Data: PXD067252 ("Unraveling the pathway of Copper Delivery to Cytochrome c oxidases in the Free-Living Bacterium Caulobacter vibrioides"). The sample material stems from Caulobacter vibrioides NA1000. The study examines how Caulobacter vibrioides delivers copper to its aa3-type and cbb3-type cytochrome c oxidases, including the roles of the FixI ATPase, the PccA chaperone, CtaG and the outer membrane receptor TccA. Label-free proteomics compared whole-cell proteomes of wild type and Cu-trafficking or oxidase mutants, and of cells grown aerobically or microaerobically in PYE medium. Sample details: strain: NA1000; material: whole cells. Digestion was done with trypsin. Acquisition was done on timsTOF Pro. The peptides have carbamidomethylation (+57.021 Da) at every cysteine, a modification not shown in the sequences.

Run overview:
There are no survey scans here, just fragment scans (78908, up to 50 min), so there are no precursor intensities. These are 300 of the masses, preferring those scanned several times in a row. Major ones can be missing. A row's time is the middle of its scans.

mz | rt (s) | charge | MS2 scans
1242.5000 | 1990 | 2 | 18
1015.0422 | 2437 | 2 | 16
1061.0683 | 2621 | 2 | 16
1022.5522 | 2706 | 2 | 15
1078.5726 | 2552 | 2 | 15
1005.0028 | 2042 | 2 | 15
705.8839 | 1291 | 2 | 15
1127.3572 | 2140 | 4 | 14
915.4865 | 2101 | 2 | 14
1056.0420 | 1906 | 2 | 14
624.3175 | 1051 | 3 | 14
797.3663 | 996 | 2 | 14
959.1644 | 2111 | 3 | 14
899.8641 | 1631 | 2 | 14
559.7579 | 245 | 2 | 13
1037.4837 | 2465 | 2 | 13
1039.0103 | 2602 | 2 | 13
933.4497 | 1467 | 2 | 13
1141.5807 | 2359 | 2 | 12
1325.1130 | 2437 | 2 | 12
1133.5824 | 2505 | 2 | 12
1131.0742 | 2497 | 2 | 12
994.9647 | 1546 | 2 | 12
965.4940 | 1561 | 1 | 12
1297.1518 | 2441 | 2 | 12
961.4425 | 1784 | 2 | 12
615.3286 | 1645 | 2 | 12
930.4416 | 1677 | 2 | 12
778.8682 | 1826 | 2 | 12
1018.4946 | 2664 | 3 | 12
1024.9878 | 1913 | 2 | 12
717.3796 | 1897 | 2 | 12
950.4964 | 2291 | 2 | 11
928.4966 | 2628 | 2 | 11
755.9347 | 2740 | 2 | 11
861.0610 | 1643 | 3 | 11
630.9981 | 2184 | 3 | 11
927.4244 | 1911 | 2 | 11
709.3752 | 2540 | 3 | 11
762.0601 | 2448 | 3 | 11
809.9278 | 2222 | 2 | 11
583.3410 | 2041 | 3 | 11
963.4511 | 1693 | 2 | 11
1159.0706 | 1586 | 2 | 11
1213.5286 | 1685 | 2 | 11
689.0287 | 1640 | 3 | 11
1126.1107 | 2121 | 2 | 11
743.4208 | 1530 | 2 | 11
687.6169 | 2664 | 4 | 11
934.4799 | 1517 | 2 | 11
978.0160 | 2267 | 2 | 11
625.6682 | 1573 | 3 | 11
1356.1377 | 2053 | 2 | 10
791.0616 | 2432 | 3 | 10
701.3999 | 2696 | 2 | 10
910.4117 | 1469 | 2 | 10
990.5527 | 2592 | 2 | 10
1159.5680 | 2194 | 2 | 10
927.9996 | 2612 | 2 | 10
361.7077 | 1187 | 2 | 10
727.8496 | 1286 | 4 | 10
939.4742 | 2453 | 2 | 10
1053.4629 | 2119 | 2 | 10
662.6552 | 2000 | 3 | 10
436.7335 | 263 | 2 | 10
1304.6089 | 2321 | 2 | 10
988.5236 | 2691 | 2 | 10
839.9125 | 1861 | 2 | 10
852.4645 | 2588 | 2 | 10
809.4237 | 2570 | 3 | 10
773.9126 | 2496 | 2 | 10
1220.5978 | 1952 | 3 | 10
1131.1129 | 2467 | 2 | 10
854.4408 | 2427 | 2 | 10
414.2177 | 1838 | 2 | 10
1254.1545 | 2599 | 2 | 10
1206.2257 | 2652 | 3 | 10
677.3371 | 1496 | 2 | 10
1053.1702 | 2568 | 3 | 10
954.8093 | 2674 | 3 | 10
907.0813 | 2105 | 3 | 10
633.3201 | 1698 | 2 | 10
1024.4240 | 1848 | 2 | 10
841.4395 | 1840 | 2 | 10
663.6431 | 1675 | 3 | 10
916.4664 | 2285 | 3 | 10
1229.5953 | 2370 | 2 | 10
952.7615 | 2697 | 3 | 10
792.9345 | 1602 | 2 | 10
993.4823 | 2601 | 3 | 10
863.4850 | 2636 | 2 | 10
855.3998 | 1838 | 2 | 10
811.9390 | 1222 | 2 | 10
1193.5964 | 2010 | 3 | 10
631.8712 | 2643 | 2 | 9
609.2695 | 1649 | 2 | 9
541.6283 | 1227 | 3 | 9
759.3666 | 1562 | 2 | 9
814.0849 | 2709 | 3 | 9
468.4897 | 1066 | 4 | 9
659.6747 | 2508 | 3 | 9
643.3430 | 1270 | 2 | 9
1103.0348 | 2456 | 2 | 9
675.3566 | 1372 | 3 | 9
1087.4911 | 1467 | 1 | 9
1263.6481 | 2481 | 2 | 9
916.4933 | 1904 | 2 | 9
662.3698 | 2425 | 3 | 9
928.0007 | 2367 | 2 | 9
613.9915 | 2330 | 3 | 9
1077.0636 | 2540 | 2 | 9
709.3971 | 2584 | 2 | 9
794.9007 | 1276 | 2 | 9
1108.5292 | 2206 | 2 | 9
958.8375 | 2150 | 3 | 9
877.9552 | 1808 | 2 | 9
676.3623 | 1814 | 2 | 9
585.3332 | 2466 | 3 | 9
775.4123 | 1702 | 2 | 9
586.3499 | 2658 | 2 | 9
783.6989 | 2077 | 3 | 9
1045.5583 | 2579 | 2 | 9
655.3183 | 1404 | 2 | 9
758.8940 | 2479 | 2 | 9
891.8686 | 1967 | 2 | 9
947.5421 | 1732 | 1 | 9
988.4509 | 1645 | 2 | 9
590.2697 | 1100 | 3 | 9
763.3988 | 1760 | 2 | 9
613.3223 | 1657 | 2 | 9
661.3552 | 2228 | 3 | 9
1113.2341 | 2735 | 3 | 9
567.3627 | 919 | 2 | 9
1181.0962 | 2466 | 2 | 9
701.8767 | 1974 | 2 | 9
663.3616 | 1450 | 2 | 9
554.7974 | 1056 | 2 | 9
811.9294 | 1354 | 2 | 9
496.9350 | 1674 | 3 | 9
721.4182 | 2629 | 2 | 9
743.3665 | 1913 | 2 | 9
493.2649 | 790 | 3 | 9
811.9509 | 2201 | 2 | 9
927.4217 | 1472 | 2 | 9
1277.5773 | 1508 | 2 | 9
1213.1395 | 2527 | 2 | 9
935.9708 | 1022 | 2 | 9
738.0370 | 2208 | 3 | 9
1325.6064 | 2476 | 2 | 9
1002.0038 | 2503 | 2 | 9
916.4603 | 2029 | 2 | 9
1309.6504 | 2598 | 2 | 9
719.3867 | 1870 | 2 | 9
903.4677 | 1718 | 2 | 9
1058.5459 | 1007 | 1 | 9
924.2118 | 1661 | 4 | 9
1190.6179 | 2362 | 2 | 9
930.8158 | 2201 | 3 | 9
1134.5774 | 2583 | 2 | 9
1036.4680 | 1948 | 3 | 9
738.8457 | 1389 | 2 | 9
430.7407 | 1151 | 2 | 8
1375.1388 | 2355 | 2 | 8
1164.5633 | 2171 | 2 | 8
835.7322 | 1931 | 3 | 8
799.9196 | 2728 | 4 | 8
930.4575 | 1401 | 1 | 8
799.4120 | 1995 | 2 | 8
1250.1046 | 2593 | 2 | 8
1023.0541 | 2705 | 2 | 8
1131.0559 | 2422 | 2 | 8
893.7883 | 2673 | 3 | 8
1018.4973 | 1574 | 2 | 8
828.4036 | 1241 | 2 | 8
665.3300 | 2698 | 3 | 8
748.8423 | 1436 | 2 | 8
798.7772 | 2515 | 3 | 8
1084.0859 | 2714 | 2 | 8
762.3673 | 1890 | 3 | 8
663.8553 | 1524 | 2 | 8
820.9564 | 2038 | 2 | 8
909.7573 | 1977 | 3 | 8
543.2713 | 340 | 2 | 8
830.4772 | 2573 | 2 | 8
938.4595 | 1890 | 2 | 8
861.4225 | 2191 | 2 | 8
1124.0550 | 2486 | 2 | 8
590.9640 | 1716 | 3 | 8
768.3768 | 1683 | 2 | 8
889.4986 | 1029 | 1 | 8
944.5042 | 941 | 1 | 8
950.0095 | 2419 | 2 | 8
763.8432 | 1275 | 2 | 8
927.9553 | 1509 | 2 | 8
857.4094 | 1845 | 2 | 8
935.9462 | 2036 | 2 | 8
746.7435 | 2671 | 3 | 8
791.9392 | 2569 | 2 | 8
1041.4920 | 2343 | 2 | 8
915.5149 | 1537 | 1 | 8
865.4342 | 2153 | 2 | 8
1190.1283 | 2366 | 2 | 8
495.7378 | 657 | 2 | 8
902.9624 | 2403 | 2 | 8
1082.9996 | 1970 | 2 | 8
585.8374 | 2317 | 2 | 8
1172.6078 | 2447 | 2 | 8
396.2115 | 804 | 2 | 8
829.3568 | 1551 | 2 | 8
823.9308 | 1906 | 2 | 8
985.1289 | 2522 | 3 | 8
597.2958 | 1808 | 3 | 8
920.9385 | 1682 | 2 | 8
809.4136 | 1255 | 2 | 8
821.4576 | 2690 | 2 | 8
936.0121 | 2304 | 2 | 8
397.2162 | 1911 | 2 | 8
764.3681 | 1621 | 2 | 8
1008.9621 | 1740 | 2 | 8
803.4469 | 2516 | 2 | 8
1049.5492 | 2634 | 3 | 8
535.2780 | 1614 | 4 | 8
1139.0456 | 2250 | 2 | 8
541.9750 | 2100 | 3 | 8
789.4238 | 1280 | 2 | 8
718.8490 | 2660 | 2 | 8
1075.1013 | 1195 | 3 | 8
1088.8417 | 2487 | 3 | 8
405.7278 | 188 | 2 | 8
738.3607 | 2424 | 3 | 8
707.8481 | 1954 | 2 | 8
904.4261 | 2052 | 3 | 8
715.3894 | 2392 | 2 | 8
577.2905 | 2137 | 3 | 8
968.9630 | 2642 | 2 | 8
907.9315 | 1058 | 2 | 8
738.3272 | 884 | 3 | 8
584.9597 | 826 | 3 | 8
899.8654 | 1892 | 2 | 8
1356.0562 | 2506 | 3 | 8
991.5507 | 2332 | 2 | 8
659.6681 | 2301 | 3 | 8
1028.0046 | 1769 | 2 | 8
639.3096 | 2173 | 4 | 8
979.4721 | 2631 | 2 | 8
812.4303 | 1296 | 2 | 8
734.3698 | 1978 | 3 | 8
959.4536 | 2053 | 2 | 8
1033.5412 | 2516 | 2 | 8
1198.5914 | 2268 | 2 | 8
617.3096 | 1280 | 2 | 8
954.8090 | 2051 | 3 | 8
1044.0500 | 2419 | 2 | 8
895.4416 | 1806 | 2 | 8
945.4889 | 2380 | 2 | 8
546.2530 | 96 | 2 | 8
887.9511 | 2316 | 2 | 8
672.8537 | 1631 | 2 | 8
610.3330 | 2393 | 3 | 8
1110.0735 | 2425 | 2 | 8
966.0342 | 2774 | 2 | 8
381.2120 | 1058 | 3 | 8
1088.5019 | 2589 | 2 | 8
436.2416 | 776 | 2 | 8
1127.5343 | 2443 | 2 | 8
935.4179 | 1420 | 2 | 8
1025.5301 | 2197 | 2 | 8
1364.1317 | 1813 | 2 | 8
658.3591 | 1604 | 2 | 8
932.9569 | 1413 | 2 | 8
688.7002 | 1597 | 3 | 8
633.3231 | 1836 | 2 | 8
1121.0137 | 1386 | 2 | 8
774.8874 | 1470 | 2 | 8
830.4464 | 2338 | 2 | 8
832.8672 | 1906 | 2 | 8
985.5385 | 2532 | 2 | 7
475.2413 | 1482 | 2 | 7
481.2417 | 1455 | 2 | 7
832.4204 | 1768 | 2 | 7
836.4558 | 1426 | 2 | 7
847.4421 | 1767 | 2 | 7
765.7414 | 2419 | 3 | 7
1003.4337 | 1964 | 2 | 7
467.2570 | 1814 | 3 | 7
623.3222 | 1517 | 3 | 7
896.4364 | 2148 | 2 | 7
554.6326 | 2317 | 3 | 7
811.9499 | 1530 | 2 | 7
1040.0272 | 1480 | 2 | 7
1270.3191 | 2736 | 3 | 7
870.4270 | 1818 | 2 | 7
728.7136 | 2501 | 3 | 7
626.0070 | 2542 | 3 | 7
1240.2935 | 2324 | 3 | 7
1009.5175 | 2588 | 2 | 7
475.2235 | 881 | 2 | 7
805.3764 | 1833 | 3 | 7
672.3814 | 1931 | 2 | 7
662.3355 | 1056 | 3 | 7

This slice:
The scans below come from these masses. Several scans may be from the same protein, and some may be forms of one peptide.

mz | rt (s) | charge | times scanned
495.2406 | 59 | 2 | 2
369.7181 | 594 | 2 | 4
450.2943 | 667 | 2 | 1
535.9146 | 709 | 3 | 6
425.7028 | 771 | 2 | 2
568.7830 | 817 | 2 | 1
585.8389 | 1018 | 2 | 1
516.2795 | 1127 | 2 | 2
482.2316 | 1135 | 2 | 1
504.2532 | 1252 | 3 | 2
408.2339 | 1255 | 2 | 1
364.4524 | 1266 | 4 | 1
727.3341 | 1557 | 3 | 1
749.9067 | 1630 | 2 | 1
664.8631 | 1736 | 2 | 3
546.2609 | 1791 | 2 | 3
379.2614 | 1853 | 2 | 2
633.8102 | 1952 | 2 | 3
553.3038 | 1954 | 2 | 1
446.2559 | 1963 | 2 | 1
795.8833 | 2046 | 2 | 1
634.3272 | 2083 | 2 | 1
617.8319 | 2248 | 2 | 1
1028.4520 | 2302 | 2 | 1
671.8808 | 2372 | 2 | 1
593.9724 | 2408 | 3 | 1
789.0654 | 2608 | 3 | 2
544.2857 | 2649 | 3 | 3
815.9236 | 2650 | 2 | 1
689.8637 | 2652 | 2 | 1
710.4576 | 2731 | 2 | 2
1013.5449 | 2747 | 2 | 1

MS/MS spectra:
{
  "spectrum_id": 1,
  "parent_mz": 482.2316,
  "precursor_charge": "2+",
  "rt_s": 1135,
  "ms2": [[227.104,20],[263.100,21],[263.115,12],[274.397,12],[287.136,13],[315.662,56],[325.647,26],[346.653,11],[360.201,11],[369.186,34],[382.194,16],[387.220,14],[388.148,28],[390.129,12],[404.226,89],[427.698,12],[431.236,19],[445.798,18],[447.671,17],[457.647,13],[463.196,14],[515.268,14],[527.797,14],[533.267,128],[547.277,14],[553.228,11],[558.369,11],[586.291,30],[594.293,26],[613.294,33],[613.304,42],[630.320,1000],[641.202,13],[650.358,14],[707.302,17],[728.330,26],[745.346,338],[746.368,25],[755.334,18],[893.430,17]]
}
Fragment ions:
mz,ion
227.104,PE internal
263.100,FD internal
315.662,y5++
404.226,y3
533.267,y4
613.294,y5-NH3
630.320,y5
745.346,y6
Top hit: AFDPETQR [0.99]
Source protein: Transcription-repair-coupling factor (mfd, A0A0H3C9F5)

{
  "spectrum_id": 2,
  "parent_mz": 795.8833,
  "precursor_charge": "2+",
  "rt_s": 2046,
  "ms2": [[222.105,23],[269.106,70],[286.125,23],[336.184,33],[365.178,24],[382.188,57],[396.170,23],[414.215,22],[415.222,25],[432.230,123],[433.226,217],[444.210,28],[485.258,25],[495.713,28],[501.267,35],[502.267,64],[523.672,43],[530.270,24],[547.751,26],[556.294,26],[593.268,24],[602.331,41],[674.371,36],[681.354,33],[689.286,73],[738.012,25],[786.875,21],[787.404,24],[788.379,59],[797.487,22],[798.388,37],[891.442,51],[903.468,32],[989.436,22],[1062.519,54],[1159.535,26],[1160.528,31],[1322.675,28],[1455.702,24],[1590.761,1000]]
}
Fragment ions:
mz,ion
269.106,b2
382.188,b3
414.215,y4-H2O
432.230,y4
602.331,y6
689.286,b5
786.875,prec-H2O++
989.436,b8
1062.519,y10
1159.535,b10
1160.528,b10 M+1
1322.675,y12
1590.761,prec
Top hit: HMLFCTQAVAPGMK [0.90]
Source protein: D-xylose 1-dehydrogenase (xylB, B8H1Z0)

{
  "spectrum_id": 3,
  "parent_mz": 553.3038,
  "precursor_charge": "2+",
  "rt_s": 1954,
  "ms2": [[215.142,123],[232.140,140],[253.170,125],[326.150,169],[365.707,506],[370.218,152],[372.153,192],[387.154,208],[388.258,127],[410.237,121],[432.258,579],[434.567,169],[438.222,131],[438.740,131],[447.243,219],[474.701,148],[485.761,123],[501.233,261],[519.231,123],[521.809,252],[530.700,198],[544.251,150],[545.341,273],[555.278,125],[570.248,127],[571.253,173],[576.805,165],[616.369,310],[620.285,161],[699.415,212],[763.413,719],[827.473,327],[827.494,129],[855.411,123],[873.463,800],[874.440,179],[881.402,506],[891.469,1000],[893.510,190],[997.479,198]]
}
Fragment ions:
mz,ion
215.142,b2
432.258,y4
544.251,b5-NH3
545.341,y5
616.369,y6
699.415,y7-CH4SO
763.413,y7
827.473,y8-CH4SO
873.463,y8-H2O
874.440,y8-NH3
891.469,y8
Top hit: TLQM(ox)ALSGIR [0.99]
Source protein: Transcription-repair-coupling factor (mfd, A0A0H3C9F5)

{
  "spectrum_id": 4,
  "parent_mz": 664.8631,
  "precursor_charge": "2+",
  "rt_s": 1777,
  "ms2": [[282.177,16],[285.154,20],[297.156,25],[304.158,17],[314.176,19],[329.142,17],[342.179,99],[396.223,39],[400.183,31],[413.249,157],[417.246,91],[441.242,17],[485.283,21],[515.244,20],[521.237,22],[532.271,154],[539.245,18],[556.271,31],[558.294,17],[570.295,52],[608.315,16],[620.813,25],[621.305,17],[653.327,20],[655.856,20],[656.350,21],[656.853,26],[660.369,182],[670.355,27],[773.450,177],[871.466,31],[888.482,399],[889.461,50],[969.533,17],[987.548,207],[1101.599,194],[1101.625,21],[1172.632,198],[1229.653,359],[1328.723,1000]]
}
Fragment ions:
mz,ion
285.154,ANV internal
304.158,y2
342.179,b4
400.183,ANVD internal
413.249,a5
417.246,y3
441.242,b5
515.244,y4-NH3
532.271,y4
539.245,b6-NH3
556.271,b6
655.856,prec-H2O++
656.350,prec-NH3++
656.853,prec-NH3++ M+1
660.369,y5
773.450,y6
871.466,y7-NH3
888.482,y7
969.533,y8-H2O
987.548,y8
1101.599,y9
1172.632,y10
1229.653,y11
1328.723,prec
Top hit: VGANVDIKDLER [0.99]
Source protein: Transcription-repair-coupling factor (mfd, A0A0H3C9F5)

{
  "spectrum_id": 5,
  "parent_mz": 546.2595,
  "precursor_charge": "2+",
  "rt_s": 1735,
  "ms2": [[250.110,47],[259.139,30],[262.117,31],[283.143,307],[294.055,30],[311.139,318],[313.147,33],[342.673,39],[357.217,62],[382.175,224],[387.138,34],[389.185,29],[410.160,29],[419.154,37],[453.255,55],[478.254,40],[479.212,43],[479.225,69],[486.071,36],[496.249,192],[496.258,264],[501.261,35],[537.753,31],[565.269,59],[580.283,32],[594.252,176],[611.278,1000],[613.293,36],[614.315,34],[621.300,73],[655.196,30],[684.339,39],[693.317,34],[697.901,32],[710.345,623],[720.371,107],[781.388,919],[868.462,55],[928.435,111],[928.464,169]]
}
Fragment ions:
mz,ion
259.139,y2-NH3
283.143,a2
311.139,b2
382.175,b3
479.225,y4-NH3
496.249,y4
537.753,prec-NH3++
594.252,y5-NH3
611.278,y5
693.317,y6-NH3
710.345,y6
781.388,y7
Top hit: YFAVN(deam)GYTR [0.99]
Source protein: Transcription-repair-coupling factor (mfd, A0A0H3C9F5)

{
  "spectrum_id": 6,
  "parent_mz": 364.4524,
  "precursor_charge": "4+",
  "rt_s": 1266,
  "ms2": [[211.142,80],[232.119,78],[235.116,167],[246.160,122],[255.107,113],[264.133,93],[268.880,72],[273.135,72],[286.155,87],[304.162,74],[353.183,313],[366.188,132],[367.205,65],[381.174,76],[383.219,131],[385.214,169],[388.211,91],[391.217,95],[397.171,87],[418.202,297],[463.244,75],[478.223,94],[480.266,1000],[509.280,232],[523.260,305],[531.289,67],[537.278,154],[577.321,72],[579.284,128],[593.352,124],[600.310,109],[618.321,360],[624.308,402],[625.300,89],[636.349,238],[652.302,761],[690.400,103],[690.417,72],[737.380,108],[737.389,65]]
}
Fragment ions:
mz,ion
246.160,y2
366.188,y3-NH3
367.205,b3-H2O
381.174,PPGE internal
383.219,y3
385.214,b3
463.244,y4-NH3
480.266,y4
593.352,y5
636.349,b6
690.400,y6
Top hit: LDRPPGEPLPHAR [0.99]
Source protein: TetR-family transcriptional regulator (CCNA_00811, A0A0H3C7V1)

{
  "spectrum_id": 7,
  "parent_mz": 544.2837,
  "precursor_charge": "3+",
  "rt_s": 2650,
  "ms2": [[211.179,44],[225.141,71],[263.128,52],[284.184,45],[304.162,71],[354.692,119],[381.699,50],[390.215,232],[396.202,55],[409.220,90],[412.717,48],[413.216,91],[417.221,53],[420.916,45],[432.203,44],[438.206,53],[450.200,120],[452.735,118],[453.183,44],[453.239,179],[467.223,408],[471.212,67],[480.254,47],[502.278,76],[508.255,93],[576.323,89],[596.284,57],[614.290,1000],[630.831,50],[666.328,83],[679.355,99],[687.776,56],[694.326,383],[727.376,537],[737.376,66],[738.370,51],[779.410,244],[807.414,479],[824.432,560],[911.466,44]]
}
Fragment ions:
mz,ion
304.162,y2
412.717,y6++
450.200,y3-NH3
452.735,b8++
467.223,y3
480.254,a5
508.255,b5
596.284,y4-H2O
614.290,y4
630.831,y9++
694.326,b6
727.376,y5
807.414,b7
824.432,y6
Top hit: AGLEHWLPLFYER [0.99]
Source protein: Transcription-repair-coupling factor (mfd, A0A0H3C9F5)

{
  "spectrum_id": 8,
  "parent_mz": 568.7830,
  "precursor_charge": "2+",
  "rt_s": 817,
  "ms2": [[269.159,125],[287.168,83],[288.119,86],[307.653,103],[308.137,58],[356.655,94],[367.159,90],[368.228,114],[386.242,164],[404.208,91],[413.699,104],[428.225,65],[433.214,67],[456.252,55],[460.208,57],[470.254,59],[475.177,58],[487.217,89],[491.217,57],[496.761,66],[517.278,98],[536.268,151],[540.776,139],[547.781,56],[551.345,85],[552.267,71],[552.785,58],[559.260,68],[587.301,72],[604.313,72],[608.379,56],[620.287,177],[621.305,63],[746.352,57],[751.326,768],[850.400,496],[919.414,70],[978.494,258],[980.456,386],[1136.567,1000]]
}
Fragment ions:
mz,ion
269.159,b3-H2O
287.168,b3
288.119,SEA internal
367.159,y7-H2O++
368.228,b4-H2O
386.242,b4
404.208,y4
460.208,b9++
487.217,b10-NH3++
517.278,b5
604.313,b6
620.287,y6
751.326,y7
850.400,y8
919.414,b9
978.494,y9
Top hit: GTKVMSEADAK [0.99]
Source protein: Large ribosomal subunit protein bL35 (rpmI, B8H309)

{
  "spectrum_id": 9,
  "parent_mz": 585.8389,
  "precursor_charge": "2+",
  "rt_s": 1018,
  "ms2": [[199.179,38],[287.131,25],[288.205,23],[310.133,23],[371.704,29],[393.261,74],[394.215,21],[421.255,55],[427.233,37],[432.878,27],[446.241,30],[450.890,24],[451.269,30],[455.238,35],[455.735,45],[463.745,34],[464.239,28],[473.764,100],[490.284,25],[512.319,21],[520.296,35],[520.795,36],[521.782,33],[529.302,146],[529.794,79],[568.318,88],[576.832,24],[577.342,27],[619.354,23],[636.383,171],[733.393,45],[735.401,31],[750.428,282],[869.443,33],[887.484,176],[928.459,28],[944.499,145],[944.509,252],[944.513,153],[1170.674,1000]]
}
Fragment ions:
mz,ion
199.179,a2
288.205,y2
393.261,a4
421.255,b4
451.269,y3
464.239,y8-NH3++
520.795,y9-NH3++
529.302,y9++
576.832,prec-H2O++
619.354,y5-NH3
636.383,y5
733.393,y6-NH3
750.428,y6
887.484,y7
944.509,y8
1170.674,prec
Top hit: LIGHNGKYIR [0.99]
Source protein: Large ribosomal subunit protein bL35 (rpmI, B8H309)

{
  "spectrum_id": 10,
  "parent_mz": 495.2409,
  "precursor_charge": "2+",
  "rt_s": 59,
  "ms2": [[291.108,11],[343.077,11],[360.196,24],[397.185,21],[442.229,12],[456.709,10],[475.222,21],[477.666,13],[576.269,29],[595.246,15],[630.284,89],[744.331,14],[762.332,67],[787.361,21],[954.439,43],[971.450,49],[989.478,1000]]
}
Fragment ions:
mz,ion
360.196,y3
397.185,b4-NH3
475.222,y4
576.269,y5
630.284,b6
762.332,y7
Top hit: ARGETDNAR [0.99]
Source protein: TetR-family transcriptional regulator (CCNA_02287, A0A0H3CA16)

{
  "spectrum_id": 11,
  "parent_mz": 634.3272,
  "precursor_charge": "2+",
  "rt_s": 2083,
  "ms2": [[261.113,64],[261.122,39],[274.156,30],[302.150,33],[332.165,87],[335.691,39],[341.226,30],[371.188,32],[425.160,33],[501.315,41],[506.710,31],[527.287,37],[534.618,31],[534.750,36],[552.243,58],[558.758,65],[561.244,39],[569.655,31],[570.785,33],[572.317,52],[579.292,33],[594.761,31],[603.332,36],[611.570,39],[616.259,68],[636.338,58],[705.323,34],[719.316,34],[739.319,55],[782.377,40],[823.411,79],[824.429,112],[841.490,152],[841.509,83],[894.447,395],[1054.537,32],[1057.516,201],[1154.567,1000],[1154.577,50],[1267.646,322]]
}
Fragment ions:
mz,ion
261.122,PY internal
332.165,PYA internal
552.243,PYAGY internal
603.332,y5
823.411,y7
894.447,y8
1057.516,y9
1154.567,y10
1267.646,prec
Top hit: IPYAGYWQAAK [0.99]
Source protein: Transcription-repair-coupling factor (mfd, A0A0H3C9F5)

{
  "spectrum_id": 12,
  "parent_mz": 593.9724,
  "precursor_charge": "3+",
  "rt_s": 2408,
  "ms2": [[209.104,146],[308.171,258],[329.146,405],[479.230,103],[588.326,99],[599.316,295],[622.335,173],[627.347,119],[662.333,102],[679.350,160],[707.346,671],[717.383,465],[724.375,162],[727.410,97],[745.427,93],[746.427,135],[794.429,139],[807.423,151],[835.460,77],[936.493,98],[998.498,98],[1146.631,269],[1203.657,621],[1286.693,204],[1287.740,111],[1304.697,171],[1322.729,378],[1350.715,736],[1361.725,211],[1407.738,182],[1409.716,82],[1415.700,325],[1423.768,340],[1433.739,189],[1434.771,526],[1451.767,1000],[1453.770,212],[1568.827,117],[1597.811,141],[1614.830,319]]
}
Fragment ions: none
Top hit: none found

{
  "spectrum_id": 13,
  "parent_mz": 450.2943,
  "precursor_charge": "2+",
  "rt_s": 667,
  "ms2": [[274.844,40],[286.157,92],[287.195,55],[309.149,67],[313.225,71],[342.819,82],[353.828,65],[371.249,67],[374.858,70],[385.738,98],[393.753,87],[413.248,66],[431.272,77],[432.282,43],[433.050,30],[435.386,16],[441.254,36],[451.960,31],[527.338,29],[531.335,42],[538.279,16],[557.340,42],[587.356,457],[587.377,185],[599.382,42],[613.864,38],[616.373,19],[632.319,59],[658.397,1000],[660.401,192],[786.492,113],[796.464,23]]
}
Fragment ions:
mz,ion
313.225,b3
393.753,y8++
431.272,y4
587.356,y6
658.397,y7
786.492,y8
Top hit: LKAGVAGKR [0.99]
Source protein: Large ribosomal subunit protein bL35 (rpmI, B8H309)

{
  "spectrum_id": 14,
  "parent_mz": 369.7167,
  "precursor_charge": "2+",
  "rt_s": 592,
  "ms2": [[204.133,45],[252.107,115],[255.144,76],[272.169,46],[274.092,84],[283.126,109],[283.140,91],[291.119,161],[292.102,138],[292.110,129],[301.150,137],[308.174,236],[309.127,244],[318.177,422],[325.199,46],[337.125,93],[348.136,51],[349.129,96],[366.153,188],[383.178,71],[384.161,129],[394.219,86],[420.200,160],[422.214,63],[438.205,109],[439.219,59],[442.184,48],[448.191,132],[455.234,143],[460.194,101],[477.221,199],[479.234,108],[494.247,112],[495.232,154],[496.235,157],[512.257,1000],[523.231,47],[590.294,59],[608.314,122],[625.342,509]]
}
Against scan 9, the neutral mass is about 432.24 Da lighter. Shifted by that mass: scan 9's y5 to 204.133 (y2 here), y6 to 318.177 (y3 here), y7 to 455.234 (y4 here), y8 to 512.257 (y5 here).
Fragment ions:
mz,ion
204.133,y2
252.107,HN internal
301.150,y3-NH3
308.174,IGH internal
318.177,y3
366.153,GHNG internal
422.214,IGHN internal
438.205,y4-NH3
455.234,y4
495.232,y5-NH3
512.257,y5
608.314,y6-NH3
625.342,y6
Top hit: LIGHNGK [0.99]
Source protein: Large ribosomal subunit protein bL35 (rpmI, B8H309)

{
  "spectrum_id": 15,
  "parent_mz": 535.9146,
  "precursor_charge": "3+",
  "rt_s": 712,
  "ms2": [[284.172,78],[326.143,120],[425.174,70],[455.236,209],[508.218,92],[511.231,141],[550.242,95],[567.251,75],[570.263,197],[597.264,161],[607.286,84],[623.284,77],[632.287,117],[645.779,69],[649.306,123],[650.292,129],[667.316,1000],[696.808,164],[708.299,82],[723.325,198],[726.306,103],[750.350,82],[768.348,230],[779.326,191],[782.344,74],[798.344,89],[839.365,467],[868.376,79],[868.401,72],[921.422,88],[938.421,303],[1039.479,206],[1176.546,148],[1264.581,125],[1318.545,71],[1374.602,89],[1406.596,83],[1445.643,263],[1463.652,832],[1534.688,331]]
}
Fragment ions:
mz,ion
597.264,y10-H2O++
839.365,y6
Top hit: HSLGDVTGAYWDER [0.60]
Source protein: a variant or close relative of D-xylose 1-dehydrogenase (xylB, B8H1Z0), if the peptide is right

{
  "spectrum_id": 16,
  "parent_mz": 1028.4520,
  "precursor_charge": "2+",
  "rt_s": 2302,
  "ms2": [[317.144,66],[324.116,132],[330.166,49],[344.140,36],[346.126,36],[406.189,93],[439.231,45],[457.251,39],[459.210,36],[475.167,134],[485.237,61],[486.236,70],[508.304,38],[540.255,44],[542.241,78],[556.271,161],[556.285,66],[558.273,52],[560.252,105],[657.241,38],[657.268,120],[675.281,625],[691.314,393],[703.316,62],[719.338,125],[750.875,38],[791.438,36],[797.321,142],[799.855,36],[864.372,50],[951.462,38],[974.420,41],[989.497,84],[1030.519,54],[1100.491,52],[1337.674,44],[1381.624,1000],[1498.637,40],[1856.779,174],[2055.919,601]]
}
Fragment ions:
mz,ion
330.166,b3
346.126,ETD internal
406.189,y3
459.210,b4
475.167,EETD internal
542.241,b5-H2O
560.252,b5
657.268,b6-H2O
675.281,b6
691.314,y12++
797.321,y6
1100.491,y9
1381.624,y12
Top hit: TVEETDPPSGVFDEFCAR [0.90]
Source protein: Transcription-repair-coupling factor (mfd, A0A0H3C9F5)

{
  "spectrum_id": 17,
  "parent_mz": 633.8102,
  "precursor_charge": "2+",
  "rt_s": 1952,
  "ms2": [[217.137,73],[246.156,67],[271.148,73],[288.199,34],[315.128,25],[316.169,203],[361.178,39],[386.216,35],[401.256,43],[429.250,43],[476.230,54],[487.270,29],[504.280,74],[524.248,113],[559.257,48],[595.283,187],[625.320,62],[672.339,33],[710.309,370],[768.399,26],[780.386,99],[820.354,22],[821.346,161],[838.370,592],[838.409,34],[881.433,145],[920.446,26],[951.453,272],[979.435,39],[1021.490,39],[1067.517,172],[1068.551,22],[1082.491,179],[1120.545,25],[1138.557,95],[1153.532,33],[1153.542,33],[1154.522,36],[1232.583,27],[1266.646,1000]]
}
Fragment ions:
mz,ion
246.156,y2
315.128,QDA internal
316.169,b3
361.178,y3
401.256,a4
429.250,b4
476.230,y8++
524.248,y4
595.283,y5
672.339,b6
710.309,y6
820.354,y7-H2O
821.346,y7-NH3
838.370,y7
951.453,y8
1082.491,y9
1153.532,y10
Top hit: LAMIQDAYDAR [0.99]
Source protein: Transcription-repair-coupling factor (mfd, A0A0H3C9F5)
Likely interfering peptide: KAWTFESELR (2+, m/z 633.83): b3 386.216, y4 504.280, y6 780.386, y7 881.433, y8 1067.517, y9 1138.557

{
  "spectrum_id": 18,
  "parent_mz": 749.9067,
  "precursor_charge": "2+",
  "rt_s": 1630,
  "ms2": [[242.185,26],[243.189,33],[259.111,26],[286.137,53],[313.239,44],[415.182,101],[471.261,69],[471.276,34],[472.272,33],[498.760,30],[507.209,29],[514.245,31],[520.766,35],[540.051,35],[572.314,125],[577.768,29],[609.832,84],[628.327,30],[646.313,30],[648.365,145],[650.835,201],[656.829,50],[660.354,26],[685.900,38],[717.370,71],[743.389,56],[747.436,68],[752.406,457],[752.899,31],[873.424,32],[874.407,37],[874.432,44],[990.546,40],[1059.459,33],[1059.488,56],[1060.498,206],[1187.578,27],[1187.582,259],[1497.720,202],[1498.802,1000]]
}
Fragment ions:
mz,ion
471.261,y4
572.314,y5
650.835,y11++
873.424,y7
1059.488,y9
1187.582,y10
1498.802,prec
Top hit: VVIKGEWDTPAQR [0.99]
Source protein: Transcription-repair-coupling factor (mfd, A0A0H3C9F5)

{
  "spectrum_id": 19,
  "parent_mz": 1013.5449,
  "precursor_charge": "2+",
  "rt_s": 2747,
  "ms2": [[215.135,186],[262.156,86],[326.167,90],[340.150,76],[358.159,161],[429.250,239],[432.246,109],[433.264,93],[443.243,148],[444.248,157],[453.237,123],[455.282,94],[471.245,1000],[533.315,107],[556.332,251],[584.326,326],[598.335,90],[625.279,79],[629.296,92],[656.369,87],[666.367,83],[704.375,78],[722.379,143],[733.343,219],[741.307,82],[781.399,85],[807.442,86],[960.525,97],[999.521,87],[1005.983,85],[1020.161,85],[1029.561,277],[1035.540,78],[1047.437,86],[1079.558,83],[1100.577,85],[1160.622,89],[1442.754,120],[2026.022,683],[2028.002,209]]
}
Fragment ions:
mz,ion
215.135,a2
262.156,y2
340.150,b3-H2O
358.159,b3
453.237,b4-H2O
455.282,IDLL internal
471.245,b4
556.332,a5
584.326,b5
733.343,y7
1442.754,y14
Top hit: EIDLLPVSEALLDADGISR [0.90]
Source protein: Transcription-repair-coupling factor (mfd, A0A0H3C9F5)

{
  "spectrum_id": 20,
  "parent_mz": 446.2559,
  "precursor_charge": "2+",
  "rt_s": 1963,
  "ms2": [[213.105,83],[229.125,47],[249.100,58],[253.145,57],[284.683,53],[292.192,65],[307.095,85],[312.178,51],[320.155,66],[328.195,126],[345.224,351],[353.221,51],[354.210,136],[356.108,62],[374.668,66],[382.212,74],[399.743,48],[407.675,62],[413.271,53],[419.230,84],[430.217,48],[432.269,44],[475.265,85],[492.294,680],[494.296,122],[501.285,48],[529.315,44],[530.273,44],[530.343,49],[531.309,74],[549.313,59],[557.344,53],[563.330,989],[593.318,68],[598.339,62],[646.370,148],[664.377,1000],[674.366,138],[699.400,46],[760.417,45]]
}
Fragment ions:
mz,ion
328.195,y3-NH3
345.224,y3
382.212,b5-H2O
419.230,TAFV internal
475.265,y4-NH3
492.294,y4
563.330,y5
646.370,y6-H2O
664.377,y6
Top hit: GGLTAFVAR [0.99]
Source protein: Transcription-repair-coupling factor (mfd, A0A0H3C9F5)

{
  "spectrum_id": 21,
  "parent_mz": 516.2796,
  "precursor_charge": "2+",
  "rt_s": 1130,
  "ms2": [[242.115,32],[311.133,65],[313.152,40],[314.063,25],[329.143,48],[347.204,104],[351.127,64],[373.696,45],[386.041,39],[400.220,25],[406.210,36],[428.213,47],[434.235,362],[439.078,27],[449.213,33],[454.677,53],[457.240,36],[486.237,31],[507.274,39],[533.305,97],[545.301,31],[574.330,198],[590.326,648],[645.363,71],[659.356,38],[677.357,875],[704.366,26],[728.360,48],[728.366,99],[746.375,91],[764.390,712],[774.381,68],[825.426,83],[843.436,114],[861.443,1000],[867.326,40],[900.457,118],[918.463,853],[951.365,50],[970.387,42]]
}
Fragment ions:
mz,ion
242.115,GPS internal
329.143,GPSS internal
347.204,y3
373.696,y8-H2O++
428.213,PSSGV internal
434.235,y4
507.274,prec-H2O++
533.305,y5
590.326,y6
677.357,y7
746.375,y8-H2O
764.390,y8
843.436,y9-H2O
861.443,y9
900.457,y10-H2O
918.463,y10
Top hit: IGPSSGVSATR [0.99]
Source protein: Transcription-repair-coupling factor (mfd, A0A0H3C9F5)

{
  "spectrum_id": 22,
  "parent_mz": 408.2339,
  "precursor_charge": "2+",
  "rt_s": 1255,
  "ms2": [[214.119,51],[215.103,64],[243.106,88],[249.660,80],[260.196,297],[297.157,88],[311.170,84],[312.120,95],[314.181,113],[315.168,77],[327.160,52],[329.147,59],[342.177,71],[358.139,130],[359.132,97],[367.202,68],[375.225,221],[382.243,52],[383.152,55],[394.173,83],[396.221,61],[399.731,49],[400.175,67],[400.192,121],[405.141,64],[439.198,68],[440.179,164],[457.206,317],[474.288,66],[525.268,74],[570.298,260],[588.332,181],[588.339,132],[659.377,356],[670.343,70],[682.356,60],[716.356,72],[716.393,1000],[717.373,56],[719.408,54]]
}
Compared with scan 4, this peptide measures about 513.26 Da lighter. Shared peaks include that scan's b4. Shifted by that mass: that scan's y6 to 260.196 (y2 here), y7 to 375.225 (y3 here), y8 to 474.288 (y4 here), y9 to 588.332 (y5 here), y10 to 659.377 (y6 here).
Fragment ions:
mz,ion
214.119,NV internal
215.103,VD internal
260.196,y2
314.181,a4
329.147,NVD internal
342.177,b4
375.225,y3
474.288,y4
588.332,y5
659.377,y6
716.393,y7
Top hit: VGANVDIK [0.99]
Source protein: Transcription-repair-coupling factor (mfd, A0A0H3C9F5)

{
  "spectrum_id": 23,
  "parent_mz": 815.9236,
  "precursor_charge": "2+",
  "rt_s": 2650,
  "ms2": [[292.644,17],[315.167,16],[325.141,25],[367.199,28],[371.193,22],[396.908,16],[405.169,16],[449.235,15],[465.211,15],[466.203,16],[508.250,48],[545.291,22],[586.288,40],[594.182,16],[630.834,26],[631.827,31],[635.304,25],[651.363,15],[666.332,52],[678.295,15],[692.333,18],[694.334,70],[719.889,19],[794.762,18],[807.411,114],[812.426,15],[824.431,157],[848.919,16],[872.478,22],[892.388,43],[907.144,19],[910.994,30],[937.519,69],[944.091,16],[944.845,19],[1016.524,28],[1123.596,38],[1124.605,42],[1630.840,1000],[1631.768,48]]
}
The same neutral mass as scan 7, at another charge and at about the same time. The peaks in common include that scan's b5, b6, b7, y6 and y9++.
Fragment ions:
mz,ion
371.193,b4
508.250,b5
630.834,y9++
694.334,b6
807.411,b7
824.431,y6
937.519,y7
1123.596,y8
1124.605,y8 M+1
1630.840,prec
Top hit: AGLEHWLPLFYER [0.90]
Source protein: Transcription-repair-coupling factor (mfd, A0A0H3C9F5)

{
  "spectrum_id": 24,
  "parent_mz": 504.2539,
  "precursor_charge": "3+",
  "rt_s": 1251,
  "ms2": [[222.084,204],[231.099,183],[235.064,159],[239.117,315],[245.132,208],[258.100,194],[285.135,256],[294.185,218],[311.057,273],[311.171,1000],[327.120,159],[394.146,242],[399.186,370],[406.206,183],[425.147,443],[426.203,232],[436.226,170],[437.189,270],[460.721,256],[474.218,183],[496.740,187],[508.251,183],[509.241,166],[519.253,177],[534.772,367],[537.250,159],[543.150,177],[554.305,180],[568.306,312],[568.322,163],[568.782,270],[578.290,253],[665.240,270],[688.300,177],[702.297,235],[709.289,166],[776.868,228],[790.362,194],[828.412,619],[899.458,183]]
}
Fragment ions:
mz,ion
294.185,y2
426.203,b5-H2O
568.306,y4
568.782,y10-H2O++
828.412,y6
899.458,y7
Top hit: EAGVSPAAPYHHFK [0.90]
Source protein: TetR-family transcriptional regulator (CCNA_02287, A0A0H3CA16)

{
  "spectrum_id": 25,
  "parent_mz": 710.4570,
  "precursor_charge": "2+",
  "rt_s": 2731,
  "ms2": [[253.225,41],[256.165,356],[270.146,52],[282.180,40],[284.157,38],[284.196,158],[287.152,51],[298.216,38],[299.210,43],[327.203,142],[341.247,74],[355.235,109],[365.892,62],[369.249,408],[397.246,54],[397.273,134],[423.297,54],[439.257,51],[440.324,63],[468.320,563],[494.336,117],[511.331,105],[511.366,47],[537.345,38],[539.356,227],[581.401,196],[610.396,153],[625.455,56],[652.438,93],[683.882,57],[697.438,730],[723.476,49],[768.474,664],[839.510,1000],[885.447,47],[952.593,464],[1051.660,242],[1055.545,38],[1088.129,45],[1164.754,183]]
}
Fragment ions:
mz,ion
256.165,b3
282.180,PAL internal
284.196,VIA internal
355.235,LLQ internal
369.249,b4
440.324,a5
468.320,b5
511.331,y4-H2O
581.401,b6
652.438,b7
697.438,y6
723.476,b8
768.474,y7
839.510,y8
952.593,y9
1051.660,y10
1164.754,y11
Top hit: AAILVIAAPALLQR [0.90]
Source protein: Transcription-repair-coupling factor (mfd, A0A0H3C9F5)

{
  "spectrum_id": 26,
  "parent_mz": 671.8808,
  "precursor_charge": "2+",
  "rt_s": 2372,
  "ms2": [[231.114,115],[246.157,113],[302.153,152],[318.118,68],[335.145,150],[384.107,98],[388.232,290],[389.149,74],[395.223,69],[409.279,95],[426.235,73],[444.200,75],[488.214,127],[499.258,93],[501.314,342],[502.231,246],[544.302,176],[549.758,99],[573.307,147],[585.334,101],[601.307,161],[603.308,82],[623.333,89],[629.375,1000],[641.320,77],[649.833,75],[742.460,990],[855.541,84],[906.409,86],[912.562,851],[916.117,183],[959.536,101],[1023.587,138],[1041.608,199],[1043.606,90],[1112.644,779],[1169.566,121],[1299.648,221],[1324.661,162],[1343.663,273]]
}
Fragment ions:
mz,ion
231.114,b2
246.157,y2
302.153,b3
388.232,y4
389.149,MAEG internal
488.214,b5
501.314,y5
573.307,a6
601.307,b6
629.375,y6
742.460,y7
855.541,y8
912.562,y9
1023.587,y10-H2O
1041.608,y10
1112.644,y11
Top hit: VMAEGLIQIAAAR [0.99]
Source protein: Transcription-repair-coupling factor (mfd, A0A0H3C9F5)

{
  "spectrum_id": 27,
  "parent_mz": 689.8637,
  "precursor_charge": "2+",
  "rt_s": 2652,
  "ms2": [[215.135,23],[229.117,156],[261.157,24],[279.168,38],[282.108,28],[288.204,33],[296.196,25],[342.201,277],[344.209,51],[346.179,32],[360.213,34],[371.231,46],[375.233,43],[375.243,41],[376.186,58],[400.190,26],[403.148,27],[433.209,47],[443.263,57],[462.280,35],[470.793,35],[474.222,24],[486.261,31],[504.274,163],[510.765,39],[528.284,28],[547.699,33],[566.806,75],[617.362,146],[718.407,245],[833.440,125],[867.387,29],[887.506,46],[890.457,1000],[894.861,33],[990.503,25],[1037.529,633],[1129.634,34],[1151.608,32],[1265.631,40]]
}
Fragment ions:
mz,ion
229.117,b2
261.157,LF internal
288.204,y2
342.201,b3
375.233,y3
376.186,DLF internal
433.209,DLFG internal
486.261,y4-H2O
504.274,y4
528.284,b5-H2O
566.806,y10-H2O++
617.362,y5
718.407,y6
833.440,y7
890.457,y8
1037.529,y9
1265.631,y11
Top hit: LDLFGDTLESIR [0.99]
Source protein: Transcription-repair-coupling factor (mfd, A0A0H3C9F5)

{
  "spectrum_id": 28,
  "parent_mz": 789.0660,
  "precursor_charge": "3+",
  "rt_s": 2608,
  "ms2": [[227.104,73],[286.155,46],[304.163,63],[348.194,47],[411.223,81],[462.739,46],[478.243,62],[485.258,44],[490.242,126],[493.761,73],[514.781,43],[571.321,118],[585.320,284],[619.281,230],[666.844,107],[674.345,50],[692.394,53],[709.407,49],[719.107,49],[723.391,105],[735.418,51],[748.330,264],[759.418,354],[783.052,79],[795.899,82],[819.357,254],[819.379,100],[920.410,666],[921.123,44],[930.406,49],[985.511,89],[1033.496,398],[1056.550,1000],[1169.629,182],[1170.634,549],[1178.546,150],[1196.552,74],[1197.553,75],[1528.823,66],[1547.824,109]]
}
Fragment ions:
mz,ion
227.104,PE internal
286.155,y2-H2O
304.163,y2
348.194,ALY internal
411.223,LAPE internal
478.243,b4
490.242,y3
585.320,b11++
619.281,y4
666.844,b12++
723.391,b13++
748.330,y5
759.418,b7
783.052,prec-H2O+++
819.357,y6
920.410,y7
985.511,b9
1033.496,y8
1056.550,b10
1169.629,b11
1178.546,y9-H2O
1196.552,y9
1197.553,y9 M+1
1528.823,b14-H2O
Top hit: SAYRPLAPEALYLTAEEWER [0.99]
Source protein: Transcription-repair-coupling factor (mfd, A0A0H3C9F5)

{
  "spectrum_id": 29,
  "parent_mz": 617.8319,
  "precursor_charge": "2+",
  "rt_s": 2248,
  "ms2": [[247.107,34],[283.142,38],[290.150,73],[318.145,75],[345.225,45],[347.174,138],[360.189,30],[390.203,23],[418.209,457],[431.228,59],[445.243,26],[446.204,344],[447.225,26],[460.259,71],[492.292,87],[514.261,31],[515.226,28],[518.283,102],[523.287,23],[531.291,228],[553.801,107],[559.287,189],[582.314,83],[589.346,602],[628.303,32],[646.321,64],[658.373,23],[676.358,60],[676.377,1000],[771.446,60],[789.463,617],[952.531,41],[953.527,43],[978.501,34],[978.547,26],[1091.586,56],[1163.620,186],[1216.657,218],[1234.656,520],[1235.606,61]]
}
Fragment ions: none
Top hit: no confident match

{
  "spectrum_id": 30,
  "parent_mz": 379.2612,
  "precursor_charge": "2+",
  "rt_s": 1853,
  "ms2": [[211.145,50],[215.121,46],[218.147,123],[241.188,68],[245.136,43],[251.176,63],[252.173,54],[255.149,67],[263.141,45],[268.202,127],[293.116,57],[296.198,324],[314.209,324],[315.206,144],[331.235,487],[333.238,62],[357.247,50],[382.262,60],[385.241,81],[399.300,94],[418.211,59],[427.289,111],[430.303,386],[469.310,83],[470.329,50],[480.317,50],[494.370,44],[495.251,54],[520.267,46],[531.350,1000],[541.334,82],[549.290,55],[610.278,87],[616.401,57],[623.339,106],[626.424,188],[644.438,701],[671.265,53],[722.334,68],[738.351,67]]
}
Fragment ions:
mz,ion
218.147,y2
314.209,y3-NH3
331.235,y3
399.300,a4
427.289,b4
430.303,y4
531.350,y5
626.424,y6-H2O
644.438,y6
Top hit: ILTVLAK [0.90]; alternatively LLTVLAK [0.10]
I/L variants: identical fragment masses.
Source protein: Transcription-repair-coupling factor (mfd, A0A0H3C9F5)

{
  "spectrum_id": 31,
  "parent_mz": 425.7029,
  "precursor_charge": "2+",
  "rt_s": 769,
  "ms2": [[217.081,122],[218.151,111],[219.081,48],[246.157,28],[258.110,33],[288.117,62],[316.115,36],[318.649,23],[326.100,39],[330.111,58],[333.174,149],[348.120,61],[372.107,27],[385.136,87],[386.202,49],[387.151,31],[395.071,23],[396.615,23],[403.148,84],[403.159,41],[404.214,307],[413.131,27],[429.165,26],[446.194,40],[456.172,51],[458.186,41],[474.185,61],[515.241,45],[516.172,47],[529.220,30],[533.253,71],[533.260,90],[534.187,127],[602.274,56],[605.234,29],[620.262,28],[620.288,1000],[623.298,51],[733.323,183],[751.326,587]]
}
Against scan 8, the neutral mass is about 286.16 Da lighter. The peaks in common include that scan's y4, y6 and y7.
Fragment ions:
mz,ion
217.081,SE internal
218.151,y2
219.081,MS internal
258.110,ADA internal
288.117,SEA internal
316.115,EAD internal
330.111,MSE-H2O internal
333.174,y3
348.120,MSE internal
386.202,y4-H2O
387.151,EADA internal
403.148,SEAD internal
404.214,y4
515.241,y5-H2O
533.253,y5
602.274,y6-H2O
620.288,y6
733.323,y7-H2O
751.326,y7
Top hit: VMSEADAK [0.99]
Source protein: Large ribosomal subunit protein bL35 (rpmI, B8H309)

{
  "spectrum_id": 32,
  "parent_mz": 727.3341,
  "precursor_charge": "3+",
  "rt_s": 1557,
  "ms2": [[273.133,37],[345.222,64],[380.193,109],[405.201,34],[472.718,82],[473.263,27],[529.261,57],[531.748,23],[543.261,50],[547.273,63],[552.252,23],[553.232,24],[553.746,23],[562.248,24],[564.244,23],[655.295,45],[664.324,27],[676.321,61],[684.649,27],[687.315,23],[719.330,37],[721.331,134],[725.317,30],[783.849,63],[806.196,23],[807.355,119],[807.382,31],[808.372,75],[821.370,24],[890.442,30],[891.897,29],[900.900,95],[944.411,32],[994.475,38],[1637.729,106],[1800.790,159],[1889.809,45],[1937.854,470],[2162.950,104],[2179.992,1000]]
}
Fragment ions:
mz,ion
345.222,y3
380.193,b3
472.718,y8++
529.261,y9++
543.261,b4
547.273,y5
553.232,b10-H2O++
562.248,b10++
655.295,y11++
676.321,y6
687.315,b12++
719.330,y13++
721.331,prec-H2O+++
725.317,b6-H2O
783.849,y14++
807.355,y7
891.897,y16-H2O++
900.900,y16++
944.411,y8
1637.729,y15
1800.790,y16
1937.854,y17
Top hit: EIHYAEGAHDLHMESDAVR [0.99]
Source protein: Lysophospholipase L2 (CCNA_01808, A0A0H3C897)

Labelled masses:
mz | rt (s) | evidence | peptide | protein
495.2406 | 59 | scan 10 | ARGETDNAR | TetR-family transcriptional regulator (A0A0H3CA16)
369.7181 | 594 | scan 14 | LIGHNGK | rpmI
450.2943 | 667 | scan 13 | LKAGVAGKR | rpmI
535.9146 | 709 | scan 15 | HSLGDVTGAYWDER (uncertain) | a variant or close relative of xylB, if the peptide is right
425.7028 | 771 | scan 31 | VMSEADAK | rpmI
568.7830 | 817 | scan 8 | GTKVMSEADAK | rpmI
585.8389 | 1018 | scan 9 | LIGHNGKYIR | rpmI
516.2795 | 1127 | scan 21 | IGPSSGVSATR | mfd
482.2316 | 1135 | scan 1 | AFDPETQR | mfd
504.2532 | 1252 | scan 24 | EAGVSPAAPYHHFK | TetR-family transcriptional regulator (A0A0H3CA16)
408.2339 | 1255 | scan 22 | VGANVDIK | mfd
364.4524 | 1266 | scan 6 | LDRPPGEPLPHAR | TetR-family transcriptional regulator (A0A0H3C7V1)
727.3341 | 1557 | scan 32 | EIHYAEGAHDLHMESDAVR | Lysophospholipase L2 (A0A0H3C897)
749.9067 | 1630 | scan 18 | VVIKGEWDTPAQR | mfd
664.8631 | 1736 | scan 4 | VGANVDIKDLER | mfd
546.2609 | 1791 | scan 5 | YFAVN(deam)GYTR | mfd
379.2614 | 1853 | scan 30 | ILTVLAK | mfd
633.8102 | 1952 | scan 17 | LAMIQDAYDAR | mfd
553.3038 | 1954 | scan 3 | TLQM(ox)ALSGIR | mfd
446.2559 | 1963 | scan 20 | GGLTAFVAR | mfd
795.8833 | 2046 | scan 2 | HMLFCTQAVAPGMK | xylB
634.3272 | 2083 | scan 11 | IPYAGYWQAAK | mfd
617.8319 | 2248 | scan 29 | no label | -
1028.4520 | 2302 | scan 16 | TVEETDPPSGVFDEFCAR | mfd
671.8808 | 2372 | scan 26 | VMAEGLIQIAAAR | mfd
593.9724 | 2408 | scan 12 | no label | -
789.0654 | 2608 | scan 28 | SAYRPLAPEALYLTAEEWER | mfd
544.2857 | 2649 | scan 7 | AGLEHWLPLFYER | mfd
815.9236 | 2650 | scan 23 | AGLEHWLPLFYER | mfd
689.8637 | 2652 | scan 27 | LDLFGDTLESIR | mfd
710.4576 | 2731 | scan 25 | AAILVIAAPALLQR | mfd
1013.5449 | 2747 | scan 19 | EIDLLPVSEALLDADGISR | mfd

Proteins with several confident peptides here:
- Scans 1, 3, 4, 5, 7, 11, 16, 17, 18, 19, 20, 21, 22, 23, 25, 26, 27, 28 and 30: 18 peptides of Transcription-repair-coupling factor (mfd, A0A0H3C9F5). These scans cover residues 37-45, 80-90, 106-119, 135-155, 185-204, 211-229, 257-269, 297-307, 314-333, 418-428, 569-581, 585-602, 768-777, 1126-1138 and 1145-1151 of its 1155 residues.
- Scans 8, 9, 13, 14 and 31: 5 peptides of Large ribosomal subunit protein bL35 (rpmI, B8H309). These scans cover residues 22-30, 33-42 and 46-56 of its 66 residues.
- Scans 10 and 24: 2 peptides of TetR-family transcriptional regulator (CCNA_02287, A0A0H3CA16). These scans cover residues 44-57 and 81-89 of its 209 residues.